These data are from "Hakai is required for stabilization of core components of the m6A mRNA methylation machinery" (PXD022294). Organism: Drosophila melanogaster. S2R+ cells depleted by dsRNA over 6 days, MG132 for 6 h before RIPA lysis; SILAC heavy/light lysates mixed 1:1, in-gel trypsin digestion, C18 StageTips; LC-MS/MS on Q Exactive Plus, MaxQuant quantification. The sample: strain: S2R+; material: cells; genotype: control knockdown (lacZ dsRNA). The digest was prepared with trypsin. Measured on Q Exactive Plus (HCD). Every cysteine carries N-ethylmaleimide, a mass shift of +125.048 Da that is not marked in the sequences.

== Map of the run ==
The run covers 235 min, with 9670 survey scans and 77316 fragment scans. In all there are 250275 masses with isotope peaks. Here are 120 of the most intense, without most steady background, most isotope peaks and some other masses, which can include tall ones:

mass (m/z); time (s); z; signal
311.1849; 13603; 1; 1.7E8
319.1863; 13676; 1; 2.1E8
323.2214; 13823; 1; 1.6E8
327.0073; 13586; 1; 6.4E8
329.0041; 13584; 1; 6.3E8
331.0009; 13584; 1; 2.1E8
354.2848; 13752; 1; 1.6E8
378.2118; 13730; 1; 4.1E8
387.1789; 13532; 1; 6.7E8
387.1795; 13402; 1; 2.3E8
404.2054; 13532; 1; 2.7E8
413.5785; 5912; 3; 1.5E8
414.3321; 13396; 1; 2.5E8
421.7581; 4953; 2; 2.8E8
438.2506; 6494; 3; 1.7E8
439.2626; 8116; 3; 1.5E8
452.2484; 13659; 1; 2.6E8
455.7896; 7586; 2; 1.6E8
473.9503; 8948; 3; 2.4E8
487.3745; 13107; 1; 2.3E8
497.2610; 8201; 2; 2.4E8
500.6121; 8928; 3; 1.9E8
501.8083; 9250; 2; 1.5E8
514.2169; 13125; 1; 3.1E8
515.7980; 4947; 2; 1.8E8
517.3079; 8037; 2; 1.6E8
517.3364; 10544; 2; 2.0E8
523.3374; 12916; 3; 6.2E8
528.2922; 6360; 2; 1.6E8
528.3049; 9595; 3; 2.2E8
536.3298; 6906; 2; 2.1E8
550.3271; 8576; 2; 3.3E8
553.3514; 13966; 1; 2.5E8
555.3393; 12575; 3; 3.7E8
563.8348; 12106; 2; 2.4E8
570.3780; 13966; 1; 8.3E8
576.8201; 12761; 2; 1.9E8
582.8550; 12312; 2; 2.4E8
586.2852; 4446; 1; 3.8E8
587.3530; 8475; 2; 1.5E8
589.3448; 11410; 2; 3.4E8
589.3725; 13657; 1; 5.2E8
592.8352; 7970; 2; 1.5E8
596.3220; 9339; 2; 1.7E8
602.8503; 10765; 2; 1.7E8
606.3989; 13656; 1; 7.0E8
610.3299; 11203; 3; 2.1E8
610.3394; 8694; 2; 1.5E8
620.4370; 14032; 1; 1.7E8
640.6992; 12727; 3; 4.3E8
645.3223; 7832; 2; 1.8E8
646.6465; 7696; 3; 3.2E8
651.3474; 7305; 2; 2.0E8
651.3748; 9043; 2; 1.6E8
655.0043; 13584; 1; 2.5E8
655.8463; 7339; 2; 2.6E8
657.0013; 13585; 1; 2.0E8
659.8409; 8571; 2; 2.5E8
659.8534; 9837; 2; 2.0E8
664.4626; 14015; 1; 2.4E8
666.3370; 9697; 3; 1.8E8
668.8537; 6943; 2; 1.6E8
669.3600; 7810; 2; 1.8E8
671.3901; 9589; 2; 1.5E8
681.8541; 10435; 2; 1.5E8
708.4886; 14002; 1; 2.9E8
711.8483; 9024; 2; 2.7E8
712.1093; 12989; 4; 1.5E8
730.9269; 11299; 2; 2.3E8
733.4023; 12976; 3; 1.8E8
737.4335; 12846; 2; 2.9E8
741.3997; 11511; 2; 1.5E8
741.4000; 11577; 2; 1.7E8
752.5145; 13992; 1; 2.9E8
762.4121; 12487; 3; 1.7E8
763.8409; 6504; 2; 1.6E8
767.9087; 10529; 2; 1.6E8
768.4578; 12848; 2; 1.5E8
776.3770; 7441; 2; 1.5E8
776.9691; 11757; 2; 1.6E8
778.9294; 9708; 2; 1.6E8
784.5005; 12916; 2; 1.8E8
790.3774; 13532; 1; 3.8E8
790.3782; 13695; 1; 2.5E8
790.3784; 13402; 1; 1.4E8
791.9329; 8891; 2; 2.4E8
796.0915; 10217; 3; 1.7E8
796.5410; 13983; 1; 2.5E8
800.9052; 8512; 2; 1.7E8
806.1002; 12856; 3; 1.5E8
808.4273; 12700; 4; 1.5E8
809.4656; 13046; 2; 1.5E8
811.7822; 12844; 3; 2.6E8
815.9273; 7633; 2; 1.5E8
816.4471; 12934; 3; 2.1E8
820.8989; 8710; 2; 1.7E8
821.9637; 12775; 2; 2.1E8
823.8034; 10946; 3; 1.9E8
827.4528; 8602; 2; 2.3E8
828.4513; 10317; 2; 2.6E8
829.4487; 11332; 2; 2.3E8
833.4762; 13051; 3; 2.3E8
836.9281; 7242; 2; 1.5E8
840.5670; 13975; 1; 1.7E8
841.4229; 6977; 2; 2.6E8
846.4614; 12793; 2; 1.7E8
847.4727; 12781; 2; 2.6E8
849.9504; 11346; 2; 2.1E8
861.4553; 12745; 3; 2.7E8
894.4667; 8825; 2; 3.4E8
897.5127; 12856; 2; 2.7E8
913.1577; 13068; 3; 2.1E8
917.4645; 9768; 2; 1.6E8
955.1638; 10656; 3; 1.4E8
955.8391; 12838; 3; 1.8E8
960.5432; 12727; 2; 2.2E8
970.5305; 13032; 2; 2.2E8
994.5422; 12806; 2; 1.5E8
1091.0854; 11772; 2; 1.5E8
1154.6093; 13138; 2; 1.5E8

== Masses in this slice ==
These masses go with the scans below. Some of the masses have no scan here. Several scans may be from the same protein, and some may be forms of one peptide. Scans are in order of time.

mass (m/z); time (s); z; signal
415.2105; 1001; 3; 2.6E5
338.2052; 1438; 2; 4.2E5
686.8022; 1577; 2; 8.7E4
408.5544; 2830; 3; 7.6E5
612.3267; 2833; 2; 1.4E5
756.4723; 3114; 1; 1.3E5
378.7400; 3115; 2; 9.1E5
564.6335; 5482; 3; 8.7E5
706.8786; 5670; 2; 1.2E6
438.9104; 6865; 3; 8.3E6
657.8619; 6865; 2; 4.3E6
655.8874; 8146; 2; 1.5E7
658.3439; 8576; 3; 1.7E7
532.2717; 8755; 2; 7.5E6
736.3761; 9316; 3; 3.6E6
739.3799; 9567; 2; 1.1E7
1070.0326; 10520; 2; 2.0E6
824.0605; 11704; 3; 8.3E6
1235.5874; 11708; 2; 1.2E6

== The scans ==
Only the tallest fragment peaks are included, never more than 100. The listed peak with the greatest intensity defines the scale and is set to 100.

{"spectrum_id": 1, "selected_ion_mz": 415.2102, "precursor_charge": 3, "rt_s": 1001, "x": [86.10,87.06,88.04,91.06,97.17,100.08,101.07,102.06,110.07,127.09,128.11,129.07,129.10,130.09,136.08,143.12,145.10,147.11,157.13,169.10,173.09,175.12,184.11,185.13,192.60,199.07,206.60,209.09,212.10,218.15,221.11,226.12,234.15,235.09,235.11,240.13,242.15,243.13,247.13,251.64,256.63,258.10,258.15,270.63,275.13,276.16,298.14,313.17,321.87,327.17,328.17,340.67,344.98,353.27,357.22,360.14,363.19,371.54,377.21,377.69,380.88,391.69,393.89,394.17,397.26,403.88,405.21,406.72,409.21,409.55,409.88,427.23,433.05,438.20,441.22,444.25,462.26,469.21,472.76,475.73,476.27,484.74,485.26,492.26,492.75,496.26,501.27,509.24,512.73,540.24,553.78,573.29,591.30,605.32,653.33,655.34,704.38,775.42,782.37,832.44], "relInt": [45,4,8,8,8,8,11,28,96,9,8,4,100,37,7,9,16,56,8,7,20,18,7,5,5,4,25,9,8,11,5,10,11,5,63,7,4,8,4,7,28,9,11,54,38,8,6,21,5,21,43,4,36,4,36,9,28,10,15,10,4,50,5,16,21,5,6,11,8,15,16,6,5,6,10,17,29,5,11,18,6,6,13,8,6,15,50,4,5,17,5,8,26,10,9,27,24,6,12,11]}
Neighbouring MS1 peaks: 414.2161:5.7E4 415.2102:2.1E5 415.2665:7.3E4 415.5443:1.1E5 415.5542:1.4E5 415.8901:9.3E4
Top hit: HHHGALEVSEK, near certain
From: Dystroglycan 1 (Dg, A0A0C4DHF6)
Fragment matches: 147.11 y1 +K; 276.16 y2 +E; 363.19 y3 +S; 462.26 y4 +V; 591.30 y5 +E; 704.38 y6 +L; 775.42 y7 +A; 832.44 y8 +G; 485.26 y9^2 +H; 553.78 y10^2 +H; 275.13 b2 +HH; 206.60 b3^2 +H; 469.21 b4 +G; 235.11 b4^2; 540.24 b5 +A; 270.63 b5^2; 653.33 b6 +L; 327.17 b6^2; 782.37 b7 +E; 391.69 b7^2; 441.22 b8^2 +V; 484.74 b9^2 +S; 129.10 y1-H2O; 130.09 y1-NH3; 258.15 y2-H2O; 173.09 y3-H2O^2; 444.25 y4-H2O; 573.29 y5-H2O; 394.17 b3-H2O; 475.73 b9-H2O^2; 247.13 a2; 409.21 prec-H2O^3; 101.07 int GA-CO; 129.07 int GA; 157.13 int AL-CO; 185.13 int AL; 242.15 int GAL; 243.13 int LE; 86.10 imm. L/I; 102.06 imm. E; 110.07 imm. H

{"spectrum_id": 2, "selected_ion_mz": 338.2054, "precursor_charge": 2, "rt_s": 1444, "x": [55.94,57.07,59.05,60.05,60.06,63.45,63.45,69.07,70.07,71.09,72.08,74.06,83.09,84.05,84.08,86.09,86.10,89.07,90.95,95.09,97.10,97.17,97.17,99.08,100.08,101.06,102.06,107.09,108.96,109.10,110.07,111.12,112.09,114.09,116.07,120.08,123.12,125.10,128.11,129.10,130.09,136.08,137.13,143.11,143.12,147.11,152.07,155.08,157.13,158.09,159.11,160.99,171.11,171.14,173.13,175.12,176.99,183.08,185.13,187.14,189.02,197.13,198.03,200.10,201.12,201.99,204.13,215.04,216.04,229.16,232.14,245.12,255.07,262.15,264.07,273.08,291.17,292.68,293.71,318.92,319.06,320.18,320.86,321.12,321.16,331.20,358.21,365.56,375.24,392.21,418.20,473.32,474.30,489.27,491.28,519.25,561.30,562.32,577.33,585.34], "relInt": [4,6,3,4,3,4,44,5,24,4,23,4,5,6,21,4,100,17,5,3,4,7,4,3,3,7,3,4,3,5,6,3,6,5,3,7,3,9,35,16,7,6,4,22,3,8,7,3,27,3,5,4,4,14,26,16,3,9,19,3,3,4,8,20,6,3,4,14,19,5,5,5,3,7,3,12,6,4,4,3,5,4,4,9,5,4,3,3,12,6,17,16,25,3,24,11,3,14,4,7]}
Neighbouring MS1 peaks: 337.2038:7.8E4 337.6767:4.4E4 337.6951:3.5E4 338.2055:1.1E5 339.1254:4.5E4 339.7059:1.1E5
Top hit: LAVTSGK, near certain
From: Dystroglycan 1 (Dg, A0A0C4DHF6)
Fragment matches: 147.11 y1 +K; 204.13 y2 +G; 291.17 y3 +S; 392.21 y4 +T; 491.28 y5 +V; 562.32 y6 +A; 185.13 b2 +LA; 129.10 y1-H2O; 130.09 y1-NH3; 157.13 a2; 60.05 imm. S; 72.08 imm. V; 74.06 imm. T; 84.08 imm. K-NH3; 86.10 imm. L/I

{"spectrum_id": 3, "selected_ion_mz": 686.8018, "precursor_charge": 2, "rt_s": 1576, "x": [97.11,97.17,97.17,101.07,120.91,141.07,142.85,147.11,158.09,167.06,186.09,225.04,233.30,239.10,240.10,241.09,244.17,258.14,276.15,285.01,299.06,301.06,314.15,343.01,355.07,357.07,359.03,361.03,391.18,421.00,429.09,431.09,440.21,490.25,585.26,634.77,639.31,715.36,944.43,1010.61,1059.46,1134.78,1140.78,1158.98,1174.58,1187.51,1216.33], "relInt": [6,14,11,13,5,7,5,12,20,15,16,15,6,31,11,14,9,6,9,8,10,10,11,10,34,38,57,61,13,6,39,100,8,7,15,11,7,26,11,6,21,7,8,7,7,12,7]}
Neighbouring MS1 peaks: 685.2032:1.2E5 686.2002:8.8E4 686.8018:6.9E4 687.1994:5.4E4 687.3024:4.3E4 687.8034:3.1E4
Top hit: NAQDDNPQVDEK, near certain
From: Transmembrane protein 208 (Tmem208, A1ZA77)
Fragment matches: 147.11 y1 +K; 276.15 y2 +E; 391.18 y3 +D; 490.25 y4 +V; 715.36 y6 +PQ; 944.43 y8 +DN; 1059.46 y9 +D; 1187.51 y10 +Q; 186.09 b2 +NA; 314.15 b3 +Q; 258.14 y2-H2O; 585.26 y10-H2O^2; 158.09 a2; 440.21 int PQVD; 101.07 imm. Q

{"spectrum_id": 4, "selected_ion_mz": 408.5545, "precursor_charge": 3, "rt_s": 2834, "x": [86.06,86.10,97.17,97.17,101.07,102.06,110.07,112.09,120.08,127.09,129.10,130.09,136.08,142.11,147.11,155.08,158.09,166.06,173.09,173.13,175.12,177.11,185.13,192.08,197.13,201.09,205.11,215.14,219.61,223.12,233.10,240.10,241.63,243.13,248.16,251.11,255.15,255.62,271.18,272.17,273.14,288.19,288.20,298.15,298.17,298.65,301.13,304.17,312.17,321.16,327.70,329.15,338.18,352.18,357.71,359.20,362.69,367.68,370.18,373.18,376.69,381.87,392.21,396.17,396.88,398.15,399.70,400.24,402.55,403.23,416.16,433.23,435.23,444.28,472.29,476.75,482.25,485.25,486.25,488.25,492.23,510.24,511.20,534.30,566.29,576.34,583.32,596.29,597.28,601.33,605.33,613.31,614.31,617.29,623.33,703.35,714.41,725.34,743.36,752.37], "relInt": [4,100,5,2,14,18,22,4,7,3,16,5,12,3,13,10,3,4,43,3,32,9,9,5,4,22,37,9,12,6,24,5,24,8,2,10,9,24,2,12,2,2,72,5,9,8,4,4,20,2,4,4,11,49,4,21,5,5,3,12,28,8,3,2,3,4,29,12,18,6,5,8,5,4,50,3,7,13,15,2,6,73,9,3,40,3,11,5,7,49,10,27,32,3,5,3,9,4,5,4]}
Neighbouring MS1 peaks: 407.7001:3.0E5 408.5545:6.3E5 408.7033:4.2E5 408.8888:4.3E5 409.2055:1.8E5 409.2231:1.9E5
Top hit: TRDHLELSPR, near certain
From: Dystroglycan 1 (Dg, A0A0C4DHF6)
Fragment matches: 175.12 y1 +R; 272.17 y2 +P; 359.20 y3 +S; 472.29 y4 +L; 601.33 y5 +E; 714.41 y6 +L; 357.71 y6^2; 373.18 b3 +TRD; 510.24 b4 +H; 255.62 b4^2; 623.33 b5 +L; 312.17 b5^2; 752.37 b6 +E; 376.69 b6^2; 433.23 b7^2 +L; 476.75 b8^2 +S; 158.09 y1-NH3; 255.15 y2-NH3; 583.32 y5-H2O; 492.23 b4-H2O; 367.68 b6-H2O^2; 482.25 a4; 402.55 prec-H2O^3; 215.14 int LE-CO; 243.13 int LE; 86.10 imm. L/I; 102.06 imm. E; 110.07 imm. H; 112.09 imm. R-NH3

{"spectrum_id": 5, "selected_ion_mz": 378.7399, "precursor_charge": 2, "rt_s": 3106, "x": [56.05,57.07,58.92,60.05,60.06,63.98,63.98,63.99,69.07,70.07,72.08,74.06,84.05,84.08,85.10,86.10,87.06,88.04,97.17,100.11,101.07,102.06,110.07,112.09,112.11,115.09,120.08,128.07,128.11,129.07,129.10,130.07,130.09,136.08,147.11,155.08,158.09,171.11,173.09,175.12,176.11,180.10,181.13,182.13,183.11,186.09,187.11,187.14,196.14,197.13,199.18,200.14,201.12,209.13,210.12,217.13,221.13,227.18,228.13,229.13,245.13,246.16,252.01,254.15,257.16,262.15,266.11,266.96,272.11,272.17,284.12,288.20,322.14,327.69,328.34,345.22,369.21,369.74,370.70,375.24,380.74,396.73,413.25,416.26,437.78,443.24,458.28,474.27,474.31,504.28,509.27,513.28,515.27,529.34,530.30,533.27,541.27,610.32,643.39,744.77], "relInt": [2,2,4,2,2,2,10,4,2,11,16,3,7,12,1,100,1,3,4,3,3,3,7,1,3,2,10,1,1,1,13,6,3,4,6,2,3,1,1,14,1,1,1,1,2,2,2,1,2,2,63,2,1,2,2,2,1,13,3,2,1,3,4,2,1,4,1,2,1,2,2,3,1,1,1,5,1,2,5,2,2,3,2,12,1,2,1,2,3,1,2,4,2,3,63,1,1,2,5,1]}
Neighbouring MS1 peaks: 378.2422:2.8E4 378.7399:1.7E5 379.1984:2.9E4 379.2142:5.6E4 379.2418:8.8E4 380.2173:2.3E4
Top hit: LINAVAR, near certain
From: Dystroglycan 1 (Dg, A0A0C4DHF6)
Fragment matches: 175.12 y1 +R; 246.16 y2 +A; 345.22 y3 +V; 416.26 y4 +A; 530.30 y5 +N; 643.39 y6 +I; 227.18 b2 +LI; 158.09 y1-NH3; 229.13 y2-NH3; 513.28 y5-NH3; 199.18 a2; 369.74 prec-H2O^2; 171.11 int AV; 186.09 int NA; 200.14 int IN-CO; 228.13 int IN; 72.08 imm. V; 86.10 imm. L/I; 87.06 imm. N; 112.09 imm. R-NH3

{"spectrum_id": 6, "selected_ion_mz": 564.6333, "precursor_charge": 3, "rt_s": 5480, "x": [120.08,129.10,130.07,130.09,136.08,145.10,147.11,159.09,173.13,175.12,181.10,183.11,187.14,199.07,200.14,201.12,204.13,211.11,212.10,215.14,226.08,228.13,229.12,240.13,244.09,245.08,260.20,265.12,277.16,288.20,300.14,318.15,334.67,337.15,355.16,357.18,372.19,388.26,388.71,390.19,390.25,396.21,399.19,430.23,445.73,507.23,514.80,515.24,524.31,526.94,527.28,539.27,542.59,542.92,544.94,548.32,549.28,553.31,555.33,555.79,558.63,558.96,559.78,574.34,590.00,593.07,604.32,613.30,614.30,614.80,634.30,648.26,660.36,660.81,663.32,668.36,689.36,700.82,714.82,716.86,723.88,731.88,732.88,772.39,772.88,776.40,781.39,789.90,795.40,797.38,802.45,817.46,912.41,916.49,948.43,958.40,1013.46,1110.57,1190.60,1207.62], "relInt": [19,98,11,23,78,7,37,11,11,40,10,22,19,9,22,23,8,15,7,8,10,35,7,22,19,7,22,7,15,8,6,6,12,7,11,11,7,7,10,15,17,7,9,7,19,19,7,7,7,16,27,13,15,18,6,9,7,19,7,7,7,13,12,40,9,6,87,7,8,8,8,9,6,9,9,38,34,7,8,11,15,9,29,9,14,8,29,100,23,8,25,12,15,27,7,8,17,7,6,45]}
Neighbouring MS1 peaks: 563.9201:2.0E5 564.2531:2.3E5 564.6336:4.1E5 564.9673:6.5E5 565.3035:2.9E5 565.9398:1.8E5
Top hit: INEKPGHNIDWQLK, near certain
From: Dystroglycan 1 (Dg, A0A0C4DHF6)
Fragment matches: 147.11 y1 +K; 260.20 y2 +L; 388.26 y3 +Q; 574.34 y4 +W; 689.36 y5 +D; 802.45 y6 +I; 916.49 y7 +N; 527.28 y8^2 +H; 1110.57 y9 +G; 555.79 y9^2; 1207.62 y10 +P; 604.32 y10^2; 668.36 y11^2 +K; 732.88 y12^2 +E; 789.90 y13^2 +N; 526.94 y13^3; 228.13 b2 +IN; 357.18 b3 +E; 776.40 b7; 388.71 b7^2; 445.73 b8^2 +N; 559.78 b10^2 +ID; 716.86 b12^2 +WQ; 129.10 y1-H2O; 130.09 y1-NH3; 1190.60 y10-NH3; 723.88 y12-H2O^2; 781.39 y13-NH3^2; 211.11 b2-NH3; 200.14 a2; 558.63 prec-H2O^3; 558.96 prec-NH3^3; 201.12 int ID-CO; 226.08 int NE-H2O; 229.12 int ID; 244.09 int NE; 372.19 int NEK; 634.30 int PGHNID; 159.09 imm. W

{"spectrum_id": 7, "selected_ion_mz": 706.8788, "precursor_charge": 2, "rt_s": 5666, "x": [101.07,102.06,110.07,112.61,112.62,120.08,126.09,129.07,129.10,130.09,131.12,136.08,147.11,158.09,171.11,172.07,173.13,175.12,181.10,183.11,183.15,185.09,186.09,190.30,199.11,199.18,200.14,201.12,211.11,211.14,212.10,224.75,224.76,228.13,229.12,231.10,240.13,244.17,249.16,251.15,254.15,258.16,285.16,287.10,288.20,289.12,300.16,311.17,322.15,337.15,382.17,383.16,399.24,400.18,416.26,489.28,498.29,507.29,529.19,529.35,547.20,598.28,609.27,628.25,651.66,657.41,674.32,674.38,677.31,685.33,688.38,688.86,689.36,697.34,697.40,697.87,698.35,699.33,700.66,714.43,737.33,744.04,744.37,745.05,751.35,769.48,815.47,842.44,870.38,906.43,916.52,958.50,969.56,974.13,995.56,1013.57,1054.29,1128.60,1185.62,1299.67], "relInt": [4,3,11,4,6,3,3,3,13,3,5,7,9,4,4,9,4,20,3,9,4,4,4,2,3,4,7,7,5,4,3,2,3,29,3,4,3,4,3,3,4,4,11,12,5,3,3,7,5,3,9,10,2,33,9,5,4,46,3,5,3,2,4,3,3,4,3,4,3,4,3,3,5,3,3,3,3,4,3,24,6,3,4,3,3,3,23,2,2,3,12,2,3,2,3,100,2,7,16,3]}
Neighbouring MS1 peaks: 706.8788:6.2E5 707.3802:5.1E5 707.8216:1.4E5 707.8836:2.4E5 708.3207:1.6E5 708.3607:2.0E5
Top hit: LNGDPTTGQIQIR, near certain
From: Dystroglycan 1 (Dg, A0A0C4DHF6)
Fragment matches: 175.12 y1 +R; 288.20 y2 +I; 416.26 y3 +Q; 529.35 y4 +I; 657.41 y5 +Q; 714.43 y6 +G; 815.47 y7 +T; 916.52 y8 +T; 1013.57 y9 +P; 507.29 y9^2; 1128.60 y10 +D; 1185.62 y11 +G; 1299.67 y12 +N; 228.13 b2 +LN; 285.16 b3 +G; 400.18 b4 +D; 598.28 b6 +PT; 699.33 b7 +T; 158.09 y1-NH3; 399.24 y3-NH3; 697.40 y6-NH3; 995.56 y9-H2O; 498.29 y9-H2O^2; 211.11 b2-NH3; 382.17 b4-H2O; 383.16 b4-NH3; 200.14 a2; 697.87 prec-H2O^2; 171.11 int PT-CO; 172.07 int NG; 181.10 int PT-H2O; 186.09 int GQ; 199.11 int PT; 287.10 int NGD; 300.16 int PTT; 101.07 imm. Q

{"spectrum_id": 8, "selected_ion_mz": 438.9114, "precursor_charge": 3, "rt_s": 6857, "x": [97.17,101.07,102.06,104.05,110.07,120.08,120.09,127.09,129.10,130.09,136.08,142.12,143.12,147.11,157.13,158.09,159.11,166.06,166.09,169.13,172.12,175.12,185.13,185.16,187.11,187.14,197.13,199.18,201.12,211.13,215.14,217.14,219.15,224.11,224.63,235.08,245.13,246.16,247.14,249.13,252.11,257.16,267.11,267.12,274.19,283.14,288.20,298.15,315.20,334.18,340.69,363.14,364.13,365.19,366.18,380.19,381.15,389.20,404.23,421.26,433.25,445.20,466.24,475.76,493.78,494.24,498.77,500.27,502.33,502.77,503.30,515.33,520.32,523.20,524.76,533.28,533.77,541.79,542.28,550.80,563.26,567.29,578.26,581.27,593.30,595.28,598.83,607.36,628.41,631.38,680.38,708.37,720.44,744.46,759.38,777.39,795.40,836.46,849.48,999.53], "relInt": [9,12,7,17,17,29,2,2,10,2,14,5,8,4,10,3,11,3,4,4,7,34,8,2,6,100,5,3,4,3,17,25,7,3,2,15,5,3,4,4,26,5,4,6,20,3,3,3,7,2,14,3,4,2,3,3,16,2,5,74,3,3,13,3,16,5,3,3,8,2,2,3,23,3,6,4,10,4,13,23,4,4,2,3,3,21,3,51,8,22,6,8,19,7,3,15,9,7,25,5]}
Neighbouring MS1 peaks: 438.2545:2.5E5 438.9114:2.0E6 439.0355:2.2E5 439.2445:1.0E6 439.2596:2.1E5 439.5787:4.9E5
Top hit: TINHEISVFVR, near certain
From: Dystroglycan 1 (Dg, A0A0C4DHF6)
Fragment matches: 175.12 y1 +R; 274.19 y2 +V; 421.26 y3 +F; 211.13 y3^2; 520.32 y4 +V; 607.36 y5 +S; 720.44 y6 +I; 849.48 y7 +E; 493.78 y8^2 +H; 550.80 y9^2 +N; 215.14 b2 +TI; 466.24 b4 +NH; 595.28 b5 +E; 298.15 b5^2; 708.37 b6 +I; 795.40 b7 +S; 158.09 y1-NH3; 257.16 y2-NH3; 404.23 y3-NH3; 503.30 y4-NH3; 541.79 y9-H2O^2; 542.28 y9-NH3^2; 598.83 y10-NH3^2; 197.13 b2-H2O; 578.26 b5-NH3; 777.39 b7-H2O; 389.20 b7-H2O^2; 187.14 a2; 567.29 a5; 680.38 a6; 159.11 int SV-CO; 187.11 int SV; 201.12 int IS; 219.15 int VF-CO; 224.11 int NH-CO; 247.14 int VF; 252.11 int NH; 267.11 int HE; 334.18 int SVF; 363.14 int NHE-H2O; 365.19 int INH; 380.19 int HEI; 381.15 int NHE; 433.25 int SVFV; 494.24 int INHE; 102.06 imm. E; 110.07 imm. H; 120.08 imm. F

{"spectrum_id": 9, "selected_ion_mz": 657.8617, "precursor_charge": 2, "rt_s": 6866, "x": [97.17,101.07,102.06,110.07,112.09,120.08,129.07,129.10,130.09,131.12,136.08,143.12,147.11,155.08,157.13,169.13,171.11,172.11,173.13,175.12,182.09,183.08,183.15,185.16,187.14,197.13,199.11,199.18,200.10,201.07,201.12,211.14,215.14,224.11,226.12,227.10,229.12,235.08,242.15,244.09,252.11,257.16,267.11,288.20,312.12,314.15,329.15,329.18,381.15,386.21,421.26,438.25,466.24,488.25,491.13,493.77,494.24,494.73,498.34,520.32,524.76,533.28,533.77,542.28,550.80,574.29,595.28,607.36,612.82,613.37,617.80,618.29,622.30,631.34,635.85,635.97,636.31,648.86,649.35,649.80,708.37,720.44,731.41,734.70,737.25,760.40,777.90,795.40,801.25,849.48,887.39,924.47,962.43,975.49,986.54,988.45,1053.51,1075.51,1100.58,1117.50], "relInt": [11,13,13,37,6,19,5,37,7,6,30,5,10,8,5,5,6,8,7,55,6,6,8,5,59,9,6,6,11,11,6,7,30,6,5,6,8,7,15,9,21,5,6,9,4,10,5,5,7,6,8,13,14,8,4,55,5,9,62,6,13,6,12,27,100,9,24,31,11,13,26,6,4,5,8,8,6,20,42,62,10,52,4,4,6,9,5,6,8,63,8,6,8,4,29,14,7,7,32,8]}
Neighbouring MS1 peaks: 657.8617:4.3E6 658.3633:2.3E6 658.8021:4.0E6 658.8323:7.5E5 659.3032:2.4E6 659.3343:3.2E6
The same neutral mass as scan 8, at another charge and at about the same time. Recurring here: scan 8's y1, y3, y4, y5, y6, y7, y8^2 and y9^2.
Top hit: TINHEISVFVR, near certain
From: Dystroglycan 1 (Dg, A0A0C4DHF6)
Fragment matches: 175.12 y1 +R; 421.26 y3 +FV; 520.32 y4 +V; 607.36 y5 +S; 720.44 y6 +I; 849.48 y7 +E; 986.54 y8 +H; 493.77 y8^2; 1100.58 y9 +N; 550.80 y9^2; 215.14 b2 +TI; 329.18 b3 +N; 466.24 b4 +H; 595.28 b5 +E; 708.37 b6 +I; 795.40 b7 +S; 257.16 y2-NH3; 542.28 y9-NH3^2; 197.13 b2-H2O; 187.14 a2; 438.25 a4; 648.86 prec-H2O^2; 649.35 prec-NH3^2; 173.13 int IS-CO; 201.12 int IS; 224.11 int NH-CO; 252.11 int NH; 267.11 int HE; 381.15 int NHE; 494.24 int INHE; 102.06 imm. E; 110.07 imm. H; 112.09 imm. R-NH3; 120.08 imm. F
Looks chimeric with: QAECM(ox)DPLLR/2 at m/z 658.80, with 200.10 b2; 288.20 y2; 329.15 b3; 498.34 y4; 613.37 y5; 760.40 y6; 988.45 y7; 1117.50 y8

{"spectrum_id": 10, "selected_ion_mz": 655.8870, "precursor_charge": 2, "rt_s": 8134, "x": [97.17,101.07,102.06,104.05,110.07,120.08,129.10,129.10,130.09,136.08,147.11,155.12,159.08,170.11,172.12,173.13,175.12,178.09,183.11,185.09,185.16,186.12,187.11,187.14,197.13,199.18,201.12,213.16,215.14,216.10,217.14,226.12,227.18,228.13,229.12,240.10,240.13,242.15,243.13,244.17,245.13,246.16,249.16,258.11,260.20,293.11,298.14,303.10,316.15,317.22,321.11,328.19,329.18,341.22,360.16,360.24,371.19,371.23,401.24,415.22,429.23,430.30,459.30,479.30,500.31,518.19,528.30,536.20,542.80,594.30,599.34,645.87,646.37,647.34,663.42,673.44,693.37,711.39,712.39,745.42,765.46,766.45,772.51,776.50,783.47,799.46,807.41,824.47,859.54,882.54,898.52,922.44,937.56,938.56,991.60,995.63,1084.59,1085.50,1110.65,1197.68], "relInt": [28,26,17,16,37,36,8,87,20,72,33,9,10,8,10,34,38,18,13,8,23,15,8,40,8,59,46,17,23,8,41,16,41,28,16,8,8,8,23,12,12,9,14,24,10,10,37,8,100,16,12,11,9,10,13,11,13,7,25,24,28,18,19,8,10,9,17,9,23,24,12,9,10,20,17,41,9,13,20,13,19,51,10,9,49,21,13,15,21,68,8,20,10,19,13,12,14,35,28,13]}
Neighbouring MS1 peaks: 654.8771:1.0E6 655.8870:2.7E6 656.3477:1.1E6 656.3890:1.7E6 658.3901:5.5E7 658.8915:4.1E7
Top hit: LSDLVQPQLGIK, near certain
From: Dystroglycan 1 (Dg, A0A0C4DHF6)
Fragment matches: 147.11 y1 +K; 260.20 y2 +I; 317.22 y3 +G; 430.30 y4 +L; 783.47 y7 +QPQ; 882.54 y8 +V; 995.63 y9 +L; 1110.65 y10 +D; 1197.68 y11 +S; 599.34 y11^2; 201.12 b2 +LS; 316.15 b3 +D; 429.23 b4 +L; 528.30 b5 +V; 129.10 y1-H2O; 130.09 y1-NH3; 766.45 y7-NH3; 183.11 b2-H2O; 298.14 b3-H2O; 173.13 a2; 401.24 a4; 500.31 a5; 328.19 int DLV; 341.22 int LVQ; 415.22 int SDLV; 101.07 imm. Q
Looks chimeric with: MIDIKDGETVSVTLVGKR/3 at m/z 654.36, with 175.12 y1; 245.13 b2; 360.16 b3; 360.24 y3; 459.30 y4; 673.44 y6; 772.51 y7

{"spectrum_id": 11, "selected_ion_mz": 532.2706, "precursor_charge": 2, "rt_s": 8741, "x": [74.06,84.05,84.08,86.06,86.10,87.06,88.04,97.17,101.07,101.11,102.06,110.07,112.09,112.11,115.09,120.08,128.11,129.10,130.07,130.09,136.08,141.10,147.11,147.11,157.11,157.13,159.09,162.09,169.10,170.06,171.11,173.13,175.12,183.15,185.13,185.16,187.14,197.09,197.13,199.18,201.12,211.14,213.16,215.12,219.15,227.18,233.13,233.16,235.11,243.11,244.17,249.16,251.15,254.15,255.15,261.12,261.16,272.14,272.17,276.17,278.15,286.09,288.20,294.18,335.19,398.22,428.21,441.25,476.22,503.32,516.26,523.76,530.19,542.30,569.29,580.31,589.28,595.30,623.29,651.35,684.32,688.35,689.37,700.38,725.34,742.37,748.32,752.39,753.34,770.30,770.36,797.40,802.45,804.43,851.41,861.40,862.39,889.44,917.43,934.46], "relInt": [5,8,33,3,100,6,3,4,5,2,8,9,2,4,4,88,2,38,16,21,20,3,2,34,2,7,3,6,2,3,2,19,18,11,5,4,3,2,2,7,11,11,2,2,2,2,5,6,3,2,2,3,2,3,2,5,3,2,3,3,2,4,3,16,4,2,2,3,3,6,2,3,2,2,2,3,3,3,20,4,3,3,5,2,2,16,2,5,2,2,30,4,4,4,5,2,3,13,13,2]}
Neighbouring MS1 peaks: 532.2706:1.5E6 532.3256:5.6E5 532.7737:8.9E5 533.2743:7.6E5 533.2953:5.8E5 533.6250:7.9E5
Top hit: RDFGFFFK, near certain
From: Dystroglycan 1 (Dg, A0A0C4DHF6)
Fragment matches: 147.11 y1 +K; 294.18 y2 +F; 441.25 y3 +F; 272.14 b2 +RD; 476.22 b4 +FG; 623.29 b5 +F; 770.36 b6 +F; 917.43 b7 +F; 129.10 y1-H2O; 130.09 y1-NH3; 276.17 y2-H2O; 753.34 b6-NH3; 595.30 a5; 742.37 a6; 889.44 a7; 523.76 prec-NH3^2; 84.08 imm. K-NH3; 88.04 imm. D; 101.11 imm. K; 112.09 imm. R-NH3; 120.08 imm. F

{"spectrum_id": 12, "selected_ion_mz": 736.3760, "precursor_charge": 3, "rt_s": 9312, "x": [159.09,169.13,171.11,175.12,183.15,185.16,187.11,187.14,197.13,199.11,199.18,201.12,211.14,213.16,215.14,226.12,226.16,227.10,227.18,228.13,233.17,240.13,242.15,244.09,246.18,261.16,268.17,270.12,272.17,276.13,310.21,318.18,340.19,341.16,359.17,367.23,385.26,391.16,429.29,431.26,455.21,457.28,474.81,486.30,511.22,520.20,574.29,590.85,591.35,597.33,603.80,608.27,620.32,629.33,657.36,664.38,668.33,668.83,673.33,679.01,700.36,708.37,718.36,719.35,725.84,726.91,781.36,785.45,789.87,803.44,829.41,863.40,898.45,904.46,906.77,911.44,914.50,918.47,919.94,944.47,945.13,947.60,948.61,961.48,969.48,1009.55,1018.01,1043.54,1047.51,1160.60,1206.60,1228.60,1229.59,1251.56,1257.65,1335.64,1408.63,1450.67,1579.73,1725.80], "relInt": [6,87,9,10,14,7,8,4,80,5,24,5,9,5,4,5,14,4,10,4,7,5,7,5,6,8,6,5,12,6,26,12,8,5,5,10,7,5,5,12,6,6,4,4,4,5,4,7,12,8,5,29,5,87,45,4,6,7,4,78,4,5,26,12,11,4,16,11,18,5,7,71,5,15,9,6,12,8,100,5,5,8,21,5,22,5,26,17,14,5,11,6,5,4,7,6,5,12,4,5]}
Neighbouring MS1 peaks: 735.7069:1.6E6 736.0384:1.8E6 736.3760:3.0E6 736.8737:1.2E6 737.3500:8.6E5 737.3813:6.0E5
Top hit: GIPVIFQDEYEEKPEIGNK via the M+2 peak, near certain
From: Dystroglycan 1 (Dg, A0A0C4DHF6)
Fragment matches: 261.16 y2 +NK; 318.18 y3 +G; 431.26 y4 +I; 657.36 y6 +PE; 785.45 y7 +K; 914.50 y8 +E; 1043.54 y9 +E; 1206.60 y10 +Y; 603.80 y10^2; 1335.64 y11 +E; 668.33 y11^2; 1450.67 y12 +D; 725.84 y12^2; 789.87 y13^2 +Q; 1725.80 y14 +F; 863.40 y14^2; 919.94 y15^2 +I; 969.48 y16^2 +V; 1018.01 y17^2 +P; 679.01 y17^3; 171.11 b2 +GI; 268.17 b3 +P; 367.23 b4 +V; 944.47 b16^2; 781.36 y13-NH3^2; 911.44 y15-NH3^2; 310.21 int IPV; 340.19 int PEI; 391.16 int FQD; 457.28 int PVIF; 520.20 int FQDE; 668.83 y11^2 iso1

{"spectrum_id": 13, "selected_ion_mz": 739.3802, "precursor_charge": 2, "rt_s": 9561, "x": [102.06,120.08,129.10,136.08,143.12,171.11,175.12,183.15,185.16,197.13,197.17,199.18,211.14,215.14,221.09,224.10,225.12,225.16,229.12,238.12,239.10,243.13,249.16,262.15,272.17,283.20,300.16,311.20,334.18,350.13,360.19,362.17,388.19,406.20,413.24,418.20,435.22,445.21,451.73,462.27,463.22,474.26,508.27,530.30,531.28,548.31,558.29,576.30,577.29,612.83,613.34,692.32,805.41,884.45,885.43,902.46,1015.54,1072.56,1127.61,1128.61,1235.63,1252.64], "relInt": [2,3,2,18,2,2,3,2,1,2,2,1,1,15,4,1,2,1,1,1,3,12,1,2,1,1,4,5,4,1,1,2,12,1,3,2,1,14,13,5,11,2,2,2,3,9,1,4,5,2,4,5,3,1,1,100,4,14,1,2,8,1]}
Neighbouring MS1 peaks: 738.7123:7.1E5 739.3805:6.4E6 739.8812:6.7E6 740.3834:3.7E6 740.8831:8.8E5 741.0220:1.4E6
Top hit: ELYGLPLDDTVSR, near certain
From: Dystroglycan 1 (Dg, A0A0C4DHF6)
Fragment matches: 175.12 y1 +R; 262.15 y2 +S; 462.27 y4 +TV; 577.29 y5 +D; 692.32 y6 +D; 805.41 y7 +L; 902.46 y8 +P; 451.73 y8^2; 1015.54 y9 +L; 508.27 y9^2; 1072.56 y10 +G; 1235.63 y11 +Y; 243.13 b2 +EL; 406.20 b3 +Y; 463.22 b4 +G; 576.30 b5 +L; 884.45 y8-H2O; 885.43 y8-NH3; 225.12 b2-H2O; 388.19 b3-H2O; 445.21 b4-H2O; 558.29 b5-H2O; 102.06 a1; 215.14 a2; 435.22 a4; 548.31 a5; 143.12 int GL-CO; 171.11 int GL; 183.15 int LP-CO; 211.14 int LP; 221.09 int YG; 229.12 int LD; 334.18 int LYG; 136.08 imm. Y

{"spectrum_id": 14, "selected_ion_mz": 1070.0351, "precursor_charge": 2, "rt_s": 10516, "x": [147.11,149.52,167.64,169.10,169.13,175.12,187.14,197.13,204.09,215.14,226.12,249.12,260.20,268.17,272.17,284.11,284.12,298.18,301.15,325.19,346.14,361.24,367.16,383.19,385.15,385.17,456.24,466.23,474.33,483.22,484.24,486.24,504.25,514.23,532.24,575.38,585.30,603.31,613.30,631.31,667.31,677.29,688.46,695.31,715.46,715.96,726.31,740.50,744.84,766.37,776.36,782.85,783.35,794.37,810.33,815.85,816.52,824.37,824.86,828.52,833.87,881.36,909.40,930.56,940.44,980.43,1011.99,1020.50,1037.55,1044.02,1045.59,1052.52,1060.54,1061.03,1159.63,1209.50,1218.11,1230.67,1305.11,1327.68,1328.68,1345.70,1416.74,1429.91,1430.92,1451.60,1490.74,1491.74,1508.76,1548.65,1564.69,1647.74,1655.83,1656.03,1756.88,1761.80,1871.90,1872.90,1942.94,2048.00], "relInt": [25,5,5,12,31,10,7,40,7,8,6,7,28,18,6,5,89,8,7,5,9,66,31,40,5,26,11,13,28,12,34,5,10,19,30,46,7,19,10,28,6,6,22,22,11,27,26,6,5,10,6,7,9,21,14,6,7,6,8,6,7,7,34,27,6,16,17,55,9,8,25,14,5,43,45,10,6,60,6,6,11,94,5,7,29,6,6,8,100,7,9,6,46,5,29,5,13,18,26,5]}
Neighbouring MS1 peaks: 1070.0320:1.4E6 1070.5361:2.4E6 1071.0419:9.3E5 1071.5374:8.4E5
Top hit: VPADTFYDANDNQLTLTLK, near certain
From: Dystroglycan 1 (Dg, A0A0C4DHF6)
Fragment matches: 147.11 y1 +K; 260.20 y2 +L; 361.24 y3 +T; 474.33 y4 +L; 575.38 y5 +T; 688.46 y6 +L; 816.52 y7 +Q; 930.56 y8 +N; 1045.59 y9 +D; 1159.63 y10 +N; 1230.67 y11 +A; 1345.70 y12 +D; 1508.76 y13 +Y; 1655.83 y14 +F; 1756.88 y15 +T; 1871.90 y16 +D; 1942.94 y17 +A; 1020.50 y18^2 +P; 197.13 b2 +VP; 268.17 b3 +A; 383.19 b4 +D; 484.24 b5 +T; 631.31 b6 +F; 794.37 b7 +Y; 909.40 b8 +D; 980.43 b9 +A; 1209.50 b11 +ND; 1451.60 b13 +NQ; 1564.69 b14 +L; 1327.68 y12-H2O; 1328.68 y12-NH3; 1490.74 y13-H2O; 1491.74 y13-NH3; 1011.99 y18-NH3^2; 466.23 b5-H2O; 613.30 b6-H2O; 776.36 b7-H2O; 1647.74 b15-H2O; 1761.80 b16-NH3; 169.13 a2; 456.24 a5; 603.31 a6; 766.37 a7; 1061.03 prec-H2O^2; 169.10 int PA; 187.14 int LT-CO; 215.14 int LT; 249.12 int TF; 284.12 int PAD; 385.17 int PADT; 532.24 int PADTF; 695.31 int PADTFY; 1872.90 y16 iso1

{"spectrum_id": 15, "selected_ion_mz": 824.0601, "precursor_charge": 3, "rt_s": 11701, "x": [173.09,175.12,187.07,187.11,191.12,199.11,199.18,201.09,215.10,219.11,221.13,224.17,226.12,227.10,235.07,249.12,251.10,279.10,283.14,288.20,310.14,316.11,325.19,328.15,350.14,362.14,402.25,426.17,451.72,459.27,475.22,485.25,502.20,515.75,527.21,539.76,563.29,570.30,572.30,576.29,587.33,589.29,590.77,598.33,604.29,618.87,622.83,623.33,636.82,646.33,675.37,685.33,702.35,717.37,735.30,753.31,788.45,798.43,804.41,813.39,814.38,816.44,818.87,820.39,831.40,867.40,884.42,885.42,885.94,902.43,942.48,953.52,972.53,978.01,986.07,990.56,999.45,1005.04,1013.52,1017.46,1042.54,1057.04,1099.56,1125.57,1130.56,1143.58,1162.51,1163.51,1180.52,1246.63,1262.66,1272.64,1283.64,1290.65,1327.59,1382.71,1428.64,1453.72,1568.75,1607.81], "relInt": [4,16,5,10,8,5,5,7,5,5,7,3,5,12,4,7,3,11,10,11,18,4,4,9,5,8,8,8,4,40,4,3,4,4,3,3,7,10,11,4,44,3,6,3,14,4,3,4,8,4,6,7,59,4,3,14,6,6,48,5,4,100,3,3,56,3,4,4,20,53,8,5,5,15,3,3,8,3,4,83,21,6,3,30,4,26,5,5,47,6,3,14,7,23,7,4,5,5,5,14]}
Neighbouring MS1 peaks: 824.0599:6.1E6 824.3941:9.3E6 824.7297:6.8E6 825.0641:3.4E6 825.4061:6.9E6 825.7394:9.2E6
Top hit: AFTFHVLPETFYDAEDQGNLR, near certain
From: Dystroglycan 1 (Dg, A0A0C4DHF6)
Fragment matches: 175.12 y1 +R; 288.20 y2 +L; 402.25 y3 +N; 459.27 y4 +G; 587.33 y5 +Q; 702.35 y6 +D; 831.40 y7 +E; 902.43 y8 +A; 451.72 y8^2; 1017.46 y9 +D; 1180.52 y10 +Y; 590.77 y10^2; 1327.59 y11 +F; 1428.64 y12 +T; 884.42 y15^2 +LPE; 219.11 b2 +AF; 604.29 b5 +TFH; 816.44 b7 +VL; 1042.54 b9 +PE; 1143.58 b10 +T; 572.30 b10^2; 1290.65 b11 +F; 1453.72 b12 +Y; 1568.75 b13 +D; 820.39 b14^2 +A; 570.30 y5-NH3; 813.39 y7-H2O; 814.38 y7-NH3; 999.45 y9-H2O; 1162.51 y10-H2O; 1163.51 y10-NH3; 818.87 y14-H2O^2; 798.43 b7-H2O; 1125.57 b10-H2O; 563.29 b10-H2O^2; 1272.64 b11-H2O; 636.82 b11-H2O^2; 191.12 a2; 576.29 a5; 788.45 a7; 1262.66 a11; 173.09 int AE-CO; 187.07 int DA; 199.11 int PE-CO; 201.09 int AE; 221.13 int FT-CO; 227.10 int PE; 249.12 int FT; 251.10 int YD-CO; 279.10 int YD; 310.14 int PET-H2O; 316.11 int DAE; 328.15 int PET; 350.14 int YDA; 426.17 int FYD; 475.22 int PETF; 485.25 int TFHV; 527.21 int TFYD; 753.31 int PETFYD

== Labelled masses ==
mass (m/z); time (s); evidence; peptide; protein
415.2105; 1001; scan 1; HHHGALEVSEK; Dystroglycan 1 (A0A0C4DHF6)
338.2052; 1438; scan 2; LAVTSGK; Dystroglycan 1 (A0A0C4DHF6)
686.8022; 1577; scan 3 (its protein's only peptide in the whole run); NAQDDNPQVDEK; Tmem208 (rests on one peptide)
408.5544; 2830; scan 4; TRDHLELSPR; Dystroglycan 1 (A0A0C4DHF6)
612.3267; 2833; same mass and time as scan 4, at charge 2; TRDHLELSPR; Dystroglycan 1 (A0A0C4DHF6)
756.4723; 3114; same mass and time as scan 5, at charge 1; LINAVAR; Dystroglycan 1 (A0A0C4DHF6)
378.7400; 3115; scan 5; LINAVAR; Dystroglycan 1 (A0A0C4DHF6)
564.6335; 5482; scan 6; INEKPGHNIDWQLK; Dystroglycan 1 (A0A0C4DHF6)
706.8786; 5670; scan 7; LNGDPTTGQIQIR; Dystroglycan 1 (A0A0C4DHF6)
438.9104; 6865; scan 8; TINHEISVFVR; Dystroglycan 1 (A0A0C4DHF6)
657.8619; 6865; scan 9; TINHEISVFVR; Dystroglycan 1 (A0A0C4DHF6)
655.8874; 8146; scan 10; LSDLVQPQLGIK; Dystroglycan 1 (A0A0C4DHF6)
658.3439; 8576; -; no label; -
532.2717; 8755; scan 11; RDFGFFFK; Dystroglycan 1 (A0A0C4DHF6)
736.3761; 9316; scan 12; GIPVIFQDEYEEKPEIGNK via the M+2 peak; Dystroglycan 1 (A0A0C4DHF6)
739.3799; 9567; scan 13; ELYGLPLDDTVSR; Dystroglycan 1 (A0A0C4DHF6)
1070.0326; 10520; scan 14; VPADTFYDANDNQLTLTLK; Dystroglycan 1 (A0A0C4DHF6)
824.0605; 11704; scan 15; AFTFHVLPETFYDAEDQGNLR; Dystroglycan 1 (A0A0C4DHF6)
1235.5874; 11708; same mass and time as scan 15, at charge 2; AFTFHVLPETFYDAEDQGNLR; Dystroglycan 1 (A0A0C4DHF6)

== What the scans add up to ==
- Scans 1, 2, 4, 5, 6, 7, 8, 9, 10, 11, 12, 13, 14 and 15: 13 peptides of Dystroglycan 1 (Dg, A0A0C4DHF6). These scans cover residues 238-248, 662-689, 714-726, 757-788, 844-855, 905-933, 985-992, 1017-1029 and 1181-1199 of its 1262 residues.